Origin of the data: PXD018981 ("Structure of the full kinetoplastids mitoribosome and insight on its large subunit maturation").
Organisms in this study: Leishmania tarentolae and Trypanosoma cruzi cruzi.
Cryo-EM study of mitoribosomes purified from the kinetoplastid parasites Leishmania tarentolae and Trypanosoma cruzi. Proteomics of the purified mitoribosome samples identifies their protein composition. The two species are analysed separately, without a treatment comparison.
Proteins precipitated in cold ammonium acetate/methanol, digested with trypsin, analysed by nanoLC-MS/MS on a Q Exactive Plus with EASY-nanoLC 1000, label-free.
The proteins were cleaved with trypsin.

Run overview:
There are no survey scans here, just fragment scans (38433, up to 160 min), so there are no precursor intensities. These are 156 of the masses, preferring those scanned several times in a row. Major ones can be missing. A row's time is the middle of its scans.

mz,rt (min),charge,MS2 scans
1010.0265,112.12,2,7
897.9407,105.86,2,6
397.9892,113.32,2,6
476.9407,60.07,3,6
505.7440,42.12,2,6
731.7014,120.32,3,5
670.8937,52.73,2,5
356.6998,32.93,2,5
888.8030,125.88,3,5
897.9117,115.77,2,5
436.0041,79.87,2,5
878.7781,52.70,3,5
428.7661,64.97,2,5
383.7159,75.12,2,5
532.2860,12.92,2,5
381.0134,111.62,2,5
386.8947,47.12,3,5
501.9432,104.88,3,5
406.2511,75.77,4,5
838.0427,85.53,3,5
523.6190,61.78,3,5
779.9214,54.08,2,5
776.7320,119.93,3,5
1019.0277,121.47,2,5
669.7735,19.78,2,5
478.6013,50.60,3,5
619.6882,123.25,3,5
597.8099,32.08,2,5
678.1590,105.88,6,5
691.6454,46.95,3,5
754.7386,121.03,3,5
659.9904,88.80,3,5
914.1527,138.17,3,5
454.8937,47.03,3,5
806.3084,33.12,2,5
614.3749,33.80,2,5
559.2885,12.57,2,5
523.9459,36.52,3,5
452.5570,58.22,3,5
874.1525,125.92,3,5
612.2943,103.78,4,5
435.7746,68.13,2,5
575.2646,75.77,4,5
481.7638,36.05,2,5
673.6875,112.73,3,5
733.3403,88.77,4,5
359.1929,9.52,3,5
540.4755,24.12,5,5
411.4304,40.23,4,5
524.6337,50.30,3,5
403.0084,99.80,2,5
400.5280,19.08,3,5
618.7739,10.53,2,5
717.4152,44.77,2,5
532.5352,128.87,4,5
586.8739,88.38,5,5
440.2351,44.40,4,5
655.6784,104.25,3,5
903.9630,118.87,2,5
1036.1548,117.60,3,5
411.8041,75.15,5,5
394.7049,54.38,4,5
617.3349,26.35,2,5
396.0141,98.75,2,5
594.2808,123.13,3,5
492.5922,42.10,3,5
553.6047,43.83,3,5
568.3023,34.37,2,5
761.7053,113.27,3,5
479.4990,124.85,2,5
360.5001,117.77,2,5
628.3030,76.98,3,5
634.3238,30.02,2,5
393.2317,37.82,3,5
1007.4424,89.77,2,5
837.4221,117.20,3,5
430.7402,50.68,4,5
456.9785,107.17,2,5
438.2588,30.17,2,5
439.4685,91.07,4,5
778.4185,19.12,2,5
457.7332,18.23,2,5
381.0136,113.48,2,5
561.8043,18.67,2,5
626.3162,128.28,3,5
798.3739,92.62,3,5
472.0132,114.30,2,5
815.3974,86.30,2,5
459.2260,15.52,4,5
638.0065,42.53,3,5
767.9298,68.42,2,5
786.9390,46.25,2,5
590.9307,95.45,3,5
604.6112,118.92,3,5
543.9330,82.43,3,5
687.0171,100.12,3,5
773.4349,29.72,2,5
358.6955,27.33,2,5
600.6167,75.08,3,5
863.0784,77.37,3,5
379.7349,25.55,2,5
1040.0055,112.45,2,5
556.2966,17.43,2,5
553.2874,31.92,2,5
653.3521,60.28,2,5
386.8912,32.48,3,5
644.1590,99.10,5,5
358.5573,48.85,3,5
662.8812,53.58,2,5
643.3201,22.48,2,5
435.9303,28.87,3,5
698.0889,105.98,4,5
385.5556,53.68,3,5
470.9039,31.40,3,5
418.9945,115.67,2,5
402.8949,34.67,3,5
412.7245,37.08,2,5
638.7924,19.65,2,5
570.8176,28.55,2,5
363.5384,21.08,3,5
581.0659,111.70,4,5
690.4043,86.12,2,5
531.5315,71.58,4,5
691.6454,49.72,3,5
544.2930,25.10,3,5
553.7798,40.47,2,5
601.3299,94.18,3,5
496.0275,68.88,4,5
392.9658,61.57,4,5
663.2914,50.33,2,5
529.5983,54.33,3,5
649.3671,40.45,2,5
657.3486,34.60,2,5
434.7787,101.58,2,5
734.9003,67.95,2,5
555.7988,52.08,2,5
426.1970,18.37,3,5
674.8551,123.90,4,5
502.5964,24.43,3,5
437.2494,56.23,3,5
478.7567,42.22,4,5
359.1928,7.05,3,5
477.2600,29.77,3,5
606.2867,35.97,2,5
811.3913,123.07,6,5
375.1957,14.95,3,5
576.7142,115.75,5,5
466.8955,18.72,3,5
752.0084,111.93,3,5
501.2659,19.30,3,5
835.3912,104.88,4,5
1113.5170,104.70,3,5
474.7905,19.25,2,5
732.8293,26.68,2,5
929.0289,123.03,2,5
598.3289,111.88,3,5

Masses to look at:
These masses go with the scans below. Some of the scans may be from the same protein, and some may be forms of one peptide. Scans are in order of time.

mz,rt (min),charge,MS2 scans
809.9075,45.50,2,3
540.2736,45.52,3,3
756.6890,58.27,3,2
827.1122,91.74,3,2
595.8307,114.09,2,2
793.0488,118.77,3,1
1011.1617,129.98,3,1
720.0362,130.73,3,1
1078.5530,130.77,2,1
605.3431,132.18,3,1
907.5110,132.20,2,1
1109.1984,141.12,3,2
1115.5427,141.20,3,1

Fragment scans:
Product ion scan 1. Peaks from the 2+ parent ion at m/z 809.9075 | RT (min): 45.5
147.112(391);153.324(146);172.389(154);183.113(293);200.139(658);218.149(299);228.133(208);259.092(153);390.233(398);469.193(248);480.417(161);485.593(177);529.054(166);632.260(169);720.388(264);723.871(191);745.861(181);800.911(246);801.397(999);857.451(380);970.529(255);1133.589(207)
First choice: QVEEYLHSKDTAAK (prob. 99%)
Protein: a variant or close relative of RESC1/2 CYTH-like domain-containing protein (ECC02_005753, A0A7J6Y3Z2, Trypanosoma cruzi)
Peak identities: 147.11 (y1) | 200.14 (a2) | 218.15 (y2) | 228.13 (b2) | 259.09 (internal EE) | 390.23 (y4) | 469.19 (b4-NH3) | 720.39 (y7) | 801.40 (precursor-NH3++) | 857.45 (y8) | 970.53 (y9) | 1133.59 (y10)

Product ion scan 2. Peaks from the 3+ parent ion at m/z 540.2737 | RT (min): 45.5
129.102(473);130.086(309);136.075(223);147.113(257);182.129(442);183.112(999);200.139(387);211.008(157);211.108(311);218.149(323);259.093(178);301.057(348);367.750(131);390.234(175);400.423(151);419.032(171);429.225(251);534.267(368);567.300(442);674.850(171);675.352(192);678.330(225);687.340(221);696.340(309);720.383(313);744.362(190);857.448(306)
Same neutral mass as scan 1, in a different charge state and at about the same time. The peaks in common include scan 1's y1, y2, y4, y7 and y8.
First choice: QVEEYLHSKDTAAK (prob. 99%)
Protein: a variant or close relative of RESC1/2 CYTH-like domain-containing protein (ECC02_005753, A0A7J6Y3Z2, Trypanosoma cruzi)
Peak identities: 129.10 (y1-H2O) | 130.09 (y1-NH3) | 136.08 (imm. Y) | 147.11 (y1) | 200.14 (a2) | 211.11 (b2-NH3) | 218.15 (y2) | 259.09 (internal EE) | 390.23 (y4) | 429.23 (y8++) | 534.27 (precursor-H2O+++) | 567.30 (y10++) | 687.34 (y12-H2O++) | 696.34 (y12++) | 720.38 (y7) | 744.36 (b6-H2O) | 857.45 (y8)

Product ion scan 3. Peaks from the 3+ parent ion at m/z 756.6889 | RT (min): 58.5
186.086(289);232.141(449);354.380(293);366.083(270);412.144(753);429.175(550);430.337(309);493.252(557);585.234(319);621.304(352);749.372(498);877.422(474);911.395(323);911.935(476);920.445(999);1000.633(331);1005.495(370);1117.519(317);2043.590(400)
First choice: N(deam)GGQAPPQQQQQQQQQGGFGR (prob. 85%)
Protein: RESC1/2 CYTH-like domain-containing protein (ECC02_005753, A0A7J6Y3Z2, Trypanosoma cruzi)
Peak identities: 186.09 (internal GQ) | 232.14 (y2) | 412.14 (b5-NH3) | 429.18 (b5) | 493.25 (y5) | 621.30 (y6) | 749.37 (y7) | 877.42 (y8) | 911.94 (y16-NH3++) | 920.45 (y16++) | 1005.50 (y9) | 1117.52 (b11-H2O)

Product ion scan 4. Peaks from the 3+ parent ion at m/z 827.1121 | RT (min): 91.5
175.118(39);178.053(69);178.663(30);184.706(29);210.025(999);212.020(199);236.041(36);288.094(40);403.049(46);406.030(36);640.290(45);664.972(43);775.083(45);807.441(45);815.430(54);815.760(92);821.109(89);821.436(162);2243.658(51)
First choice: unknown

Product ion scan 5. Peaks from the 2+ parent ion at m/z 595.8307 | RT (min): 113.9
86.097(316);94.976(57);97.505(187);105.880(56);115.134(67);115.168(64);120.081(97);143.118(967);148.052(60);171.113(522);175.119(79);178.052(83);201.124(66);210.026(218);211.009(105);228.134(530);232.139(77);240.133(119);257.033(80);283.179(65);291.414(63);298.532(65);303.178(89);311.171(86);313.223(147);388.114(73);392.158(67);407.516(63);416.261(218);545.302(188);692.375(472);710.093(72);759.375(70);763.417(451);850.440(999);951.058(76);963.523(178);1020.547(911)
First choice: AVGLSAFELAGR (prob. 99%)
Protein: RESC1/2 CYTH-like domain-containing protein (ECC02_005753, A0A7J6Y3Z2, Trypanosoma cruzi)
Peak identities: 86.10 (imm. L/I) | 120.08 (imm. F) | 143.12 (a2) | 171.11 (b2) | 175.12 (y1) | 201.12 (internal LS) | 228.13 (b3) | 232.14 (y2) | 303.18 (y3) | 416.26 (y4) | 545.30 (y5) | 692.38 (y6) | 763.42 (y7) | 850.44 (y8) | 963.52 (y9) | 1020.55 (y10)

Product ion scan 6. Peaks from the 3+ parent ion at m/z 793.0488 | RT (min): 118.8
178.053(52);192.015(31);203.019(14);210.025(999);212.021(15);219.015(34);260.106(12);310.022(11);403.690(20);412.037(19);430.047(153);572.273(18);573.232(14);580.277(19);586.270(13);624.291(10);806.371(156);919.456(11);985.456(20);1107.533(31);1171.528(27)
First choice: MQLNHPYTWVSTLPESC(cam)VSK (prob. 90%)
Protein: RESC1/2 CYTH-like domain-containing protein (ECC02_005753, A0A7J6Y3Z2, Trypanosoma cruzi)
Peak identities: 260.11 (b2) | 403.69 (y7++) | 580.28 (y5) | 586.27 (b9++) | 624.29 (b5) | 806.37 (y7) | 919.46 (y8) | 985.46 (b8) | 1107.53 (y10) | 1171.53 (b9)

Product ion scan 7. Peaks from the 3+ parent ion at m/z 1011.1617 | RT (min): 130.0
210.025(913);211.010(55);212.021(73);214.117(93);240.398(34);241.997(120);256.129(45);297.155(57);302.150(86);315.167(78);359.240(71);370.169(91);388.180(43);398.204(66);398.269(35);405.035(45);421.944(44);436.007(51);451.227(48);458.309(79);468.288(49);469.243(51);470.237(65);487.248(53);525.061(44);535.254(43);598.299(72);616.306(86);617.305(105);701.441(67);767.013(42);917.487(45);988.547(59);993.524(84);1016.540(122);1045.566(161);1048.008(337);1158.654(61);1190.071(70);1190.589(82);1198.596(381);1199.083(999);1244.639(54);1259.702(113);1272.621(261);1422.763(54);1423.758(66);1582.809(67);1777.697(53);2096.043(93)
First choice: VNTTAFPGFPANTEC(cam)YTLGASEKDVALR selected as M+2 (prob. 98%)
Protein: RESC1/2 CYTH-like domain-containing protein (ECC02_005753, A0A7J6Y3Z2, Trypanosoma cruzi)
Peak identities: 214.12 (b2) | 297.16 (b3-H2O) | 302.15 (internal FPG) | 315.17 (b3) | 359.24 (y3) | 388.18 (internal NTTA) | 398.20 (b4-H2O) | 458.31 (y4) | 469.24 (b5-H2O) | 470.24 (internal PGFPA) | 487.25 (b5) | 616.31 (b6-H2O) | 617.31 (b6-NH3) | 701.44 (y6) | 917.49 (y8) | 988.55 (y9) | 1045.57 (y10) | 1048.01 (y19++) | 1158.65 (y11) | 1190.07 (y22-NH3++) | 1198.60 (y22++) | 1259.70 (y12) | 1422.76 (y13) | 1423.76 (y13 isotope) | 1582.81 (y14)

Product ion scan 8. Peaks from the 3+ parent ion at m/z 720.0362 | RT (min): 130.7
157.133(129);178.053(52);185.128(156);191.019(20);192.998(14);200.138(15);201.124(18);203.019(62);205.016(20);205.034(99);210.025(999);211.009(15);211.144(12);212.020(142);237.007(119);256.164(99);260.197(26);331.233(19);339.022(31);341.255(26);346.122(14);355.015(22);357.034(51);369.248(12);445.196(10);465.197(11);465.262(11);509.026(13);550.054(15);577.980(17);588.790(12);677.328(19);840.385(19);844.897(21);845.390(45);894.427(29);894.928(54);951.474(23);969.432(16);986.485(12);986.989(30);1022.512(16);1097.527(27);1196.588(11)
First choice: LAAIVTEDFVKEYGC(cam)EAKL selected as M+2 (prob. 99%)
Protein: RESC1/2 CYTH-like domain-containing protein (ECC02_005753, A0A7J6Y3Z2, Trypanosoma cruzi)
Peak identities: 157.13 (a2) | 185.13 (b2) | 256.16 (b3) | 260.20 (y2) | 331.23 (y3) | 341.26 (a4) | 346.12 (internal TED) | 369.25 (b4) | 677.33 (y6) | 840.39 (y7) | 844.90 (y14++) | 894.43 (y15++) | 894.93 (y15++ isotope) | 969.43 (y8) | 986.49 (y17++) | 986.99 (y17++ isotope) | 1097.53 (y9) | 1196.59 (y10)

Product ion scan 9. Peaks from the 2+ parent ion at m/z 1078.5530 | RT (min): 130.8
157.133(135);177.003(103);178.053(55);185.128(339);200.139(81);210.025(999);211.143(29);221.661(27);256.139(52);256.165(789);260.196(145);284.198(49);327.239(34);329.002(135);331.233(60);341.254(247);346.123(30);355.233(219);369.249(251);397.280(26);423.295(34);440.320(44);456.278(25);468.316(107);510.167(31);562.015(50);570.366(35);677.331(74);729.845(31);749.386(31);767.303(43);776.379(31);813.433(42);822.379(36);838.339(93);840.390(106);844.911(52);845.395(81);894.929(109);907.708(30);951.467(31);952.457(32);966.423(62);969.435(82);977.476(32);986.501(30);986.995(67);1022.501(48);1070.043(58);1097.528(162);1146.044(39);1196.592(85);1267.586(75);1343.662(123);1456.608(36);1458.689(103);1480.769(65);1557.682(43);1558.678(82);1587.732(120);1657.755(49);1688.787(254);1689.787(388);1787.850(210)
First choice: LAAIVTEDFVKEYGC(cam)EAKL (prob. 99%)
Protein: RESC1/2 CYTH-like domain-containing protein (ECC02_005753, A0A7J6Y3Z2, Trypanosoma cruzi)
Peak identities: 157.13 (a2) | 185.13 (b2) | 200.14 (internal AK) | 256.17 (b3) | 260.20 (y2) | 284.20 (internal AIV) | 331.23 (y3) | 341.25 (a4) | 346.12 (internal TED) | 355.23 (internal AAIV) | 369.25 (b4) | 440.32 (a5) | 468.32 (b5) | 510.17 (internal EYGC(cam)) | 677.33 (y6) | 729.85 (y12++) | 813.43 (b8) | 822.38 (y7-H2O) | 840.39 (y7) | 969.44 (y8) | 977.48 (y17-H2O++) | 1070.04 (precursor-NH3++) | 1097.53 (y9) | 1196.59 (y10) | 1343.66 (y11) | 1458.69 (y12) | 1587.73 (y13) | 1688.79 (y14) | 1689.79 (y14 isotope) | 1787.85 (y15)

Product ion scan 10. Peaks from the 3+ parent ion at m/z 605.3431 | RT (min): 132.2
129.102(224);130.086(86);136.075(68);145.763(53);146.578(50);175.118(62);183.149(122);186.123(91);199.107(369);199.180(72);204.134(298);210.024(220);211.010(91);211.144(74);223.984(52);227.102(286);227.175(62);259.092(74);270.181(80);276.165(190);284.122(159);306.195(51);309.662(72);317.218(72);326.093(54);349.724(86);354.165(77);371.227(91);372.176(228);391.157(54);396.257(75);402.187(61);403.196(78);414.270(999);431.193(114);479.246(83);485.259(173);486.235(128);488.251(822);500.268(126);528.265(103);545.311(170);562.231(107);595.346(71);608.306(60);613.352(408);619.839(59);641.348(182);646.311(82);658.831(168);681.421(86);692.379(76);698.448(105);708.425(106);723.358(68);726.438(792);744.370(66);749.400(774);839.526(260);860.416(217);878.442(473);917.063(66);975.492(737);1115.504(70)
First choice: IKEELLIPEGFMPLGK (prob. 99%)
Protein: RESC1/2 CYTH-like domain-containing protein (ECC02_005753, A0A7J6Y3Z2, Trypanosoma cruzi)
Peak identities: 129.10 (y1-H2O) | 130.09 (y1-NH3) | 183.15 (internal IP-CO) | 186.12 (y2-H2O) | 199.11 (internal PE-CO) | 199.18 (internal LL-CO) | 204.13 (y2) | 211.14 (internal IP) | 227.10 (internal PE) | 227.18 (internal LL) | 259.09 (internal EE) | 284.12 (internal PEG) | 317.22 (y3) | 354.17 (internal EEL-H2O) | 371.23 (b3) | 372.18 (internal EEL) | 396.26 (y4-H2O) | 414.27 (y4) | 431.19 (internal PEGF) | 479.25 (y9-H2O++) | 485.26 (internal EELL) | 488.25 (y9++) | 500.27 (b4) | 545.31 (y5) | 562.23 (internal PEGFM) | 595.35 (b5-H2O) | 613.35 (b5) | 692.38 (y6) | 708.43 (b6-H2O) | 726.44 (b6) | 749.40 (y7) | 839.53 (b7) | 878.44 (y8) | 975.49 (y9)

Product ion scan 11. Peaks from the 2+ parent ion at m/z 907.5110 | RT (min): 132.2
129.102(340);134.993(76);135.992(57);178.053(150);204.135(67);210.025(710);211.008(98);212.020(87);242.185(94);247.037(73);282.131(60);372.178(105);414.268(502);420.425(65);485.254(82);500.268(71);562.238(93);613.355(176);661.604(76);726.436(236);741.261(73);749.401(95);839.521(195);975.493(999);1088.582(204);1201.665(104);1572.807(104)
The same neutral mass as scan 10, at another charge and at about the same time. The peaks in common include that scan's b4, b5, b6, b7, y2, y4, y7 and y9.
First choice: IKEELLIPEGFMPLGK (prob. 99%)
Protein: RESC1/2 CYTH-like domain-containing protein (ECC02_005753, A0A7J6Y3Z2, Trypanosoma cruzi)
Peak identities: 129.10 (y1-H2O) | 204.14 (y2) | 242.19 (b2) | 372.18 (internal EEL) | 414.27 (y4) | 500.27 (b4) | 613.36 (b5) | 726.44 (b6) | 749.40 (y7) | 839.52 (b7) | 975.49 (y9) | 1088.58 (y10) | 1201.67 (y11) | 1572.81 (y14)

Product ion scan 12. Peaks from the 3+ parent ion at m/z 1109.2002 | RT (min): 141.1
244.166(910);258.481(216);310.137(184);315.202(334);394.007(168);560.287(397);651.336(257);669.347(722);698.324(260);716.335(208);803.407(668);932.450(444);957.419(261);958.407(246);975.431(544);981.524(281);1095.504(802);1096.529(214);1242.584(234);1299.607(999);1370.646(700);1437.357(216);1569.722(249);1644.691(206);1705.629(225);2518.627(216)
First choice: WNQSTVMQPETLLDLAQAGFYEGSVNMAPK (prob. 90%)
Protein: RESC1/2 CYTH-like domain-containing protein (ECC02_005753, A0A7J6Y3Z2, Trypanosoma cruzi)
Peak identities: 244.17 (y2) | 315.20 (y3) | 560.29 (y5) | 669.35 (internal PETLLD) | 698.32 (b6-H2O) | 716.34 (b6) | 803.41 (y8) | 932.45 (y9) | 957.42 (b8-H2O) | 958.41 (b8-NH3) | 975.43 (b8) | 1095.50 (y10) | 1242.58 (y11) | 1299.61 (y12) | 1370.65 (y13) | 1569.72 (y15)

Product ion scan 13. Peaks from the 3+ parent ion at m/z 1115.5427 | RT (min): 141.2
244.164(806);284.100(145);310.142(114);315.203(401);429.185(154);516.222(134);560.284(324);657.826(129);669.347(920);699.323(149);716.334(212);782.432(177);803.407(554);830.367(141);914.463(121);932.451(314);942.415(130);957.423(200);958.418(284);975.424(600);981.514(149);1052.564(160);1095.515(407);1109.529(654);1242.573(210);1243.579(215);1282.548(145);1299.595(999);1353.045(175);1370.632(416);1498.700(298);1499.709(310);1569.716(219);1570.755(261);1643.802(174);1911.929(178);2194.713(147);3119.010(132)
First choice: WNQSTVM(ox)QPETLLDLAQAGFYEGSVNMAPK selected as M+3 (prob. 85%)
Protein: RESC1/2 CYTH-like domain-containing protein (ECC02_005753, A0A7J6Y3Z2, Trypanosoma cruzi)
Peak identities: 244.16 (y2) | 284.10 (b2-NH3) | 315.20 (y3) | 429.19 (b3) | 516.22 (b4) | 560.28 (y5) | 669.35 (internal PETLLD) | 699.32 (b6-NH3) | 716.33 (b6) | 803.41 (y8) | 932.45 (y9) | 1095.52 (y10) | 1242.57 (y11) | 1243.58 (y11 isotope) | 1299.60 (y12) | 1370.63 (y13) | 1498.70 (y14) | 1499.71 (y14 isotope) | 1569.72 (y15)

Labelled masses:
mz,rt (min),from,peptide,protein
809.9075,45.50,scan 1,QVEEYLHSKDTAAK,a variant or close relative of RESC1/2 CYTH-like domain-containing protein (A0A7J6Y3Z2)
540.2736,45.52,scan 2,QVEEYLHSKDTAAK,a variant or close relative of RESC1/2 CYTH-like domain-containing protein (A0A7J6Y3Z2)
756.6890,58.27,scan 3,N(deam)GGQAPPQQQQQQQQQGGFGR,RESC1/2 CYTH-like domain-containing protein (A0A7J6Y3Z2)
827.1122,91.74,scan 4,unassigned,-
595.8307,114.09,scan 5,AVGLSAFELAGR,RESC1/2 CYTH-like domain-containing protein (A0A7J6Y3Z2)
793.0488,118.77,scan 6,MQLNHPYTWVSTLPESC(cam)VSK,RESC1/2 CYTH-like domain-containing protein (A0A7J6Y3Z2)
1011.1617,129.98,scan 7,VNTTAFPGFPANTEC(cam)YTLGASEKDVALR selected as M+2,RESC1/2 CYTH-like domain-containing protein (A0A7J6Y3Z2)
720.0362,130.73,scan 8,LAAIVTEDFVKEYGC(cam)EAKL selected as M+2,RESC1/2 CYTH-like domain-containing protein (A0A7J6Y3Z2)
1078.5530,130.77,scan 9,LAAIVTEDFVKEYGC(cam)EAKL,RESC1/2 CYTH-like domain-containing protein (A0A7J6Y3Z2)
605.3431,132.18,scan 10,IKEELLIPEGFMPLGK,RESC1/2 CYTH-like domain-containing protein (A0A7J6Y3Z2)
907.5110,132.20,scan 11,IKEELLIPEGFMPLGK,RESC1/2 CYTH-like domain-containing protein (A0A7J6Y3Z2)
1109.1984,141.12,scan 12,WNQSTVMQPETLLDLAQAGFYEGSVNMAPK,RESC1/2 CYTH-like domain-containing protein (A0A7J6Y3Z2)
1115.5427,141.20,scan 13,WNQSTVM(ox)QPETLLDLAQAGFYEGSVNMAPK selected as M+3,RESC1/2 CYTH-like domain-containing protein (A0A7J6Y3Z2)

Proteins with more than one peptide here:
- Scans 1, 2, 3, 5, 6, 7, 8, 9, 10, 11, 12 and 13: 8 peptides of RESC1/2 CYTH-like domain-containing protein (ECC02_005753, A0A7J6Y3Z2, Trypanosoma cruzi) or of its close relatives.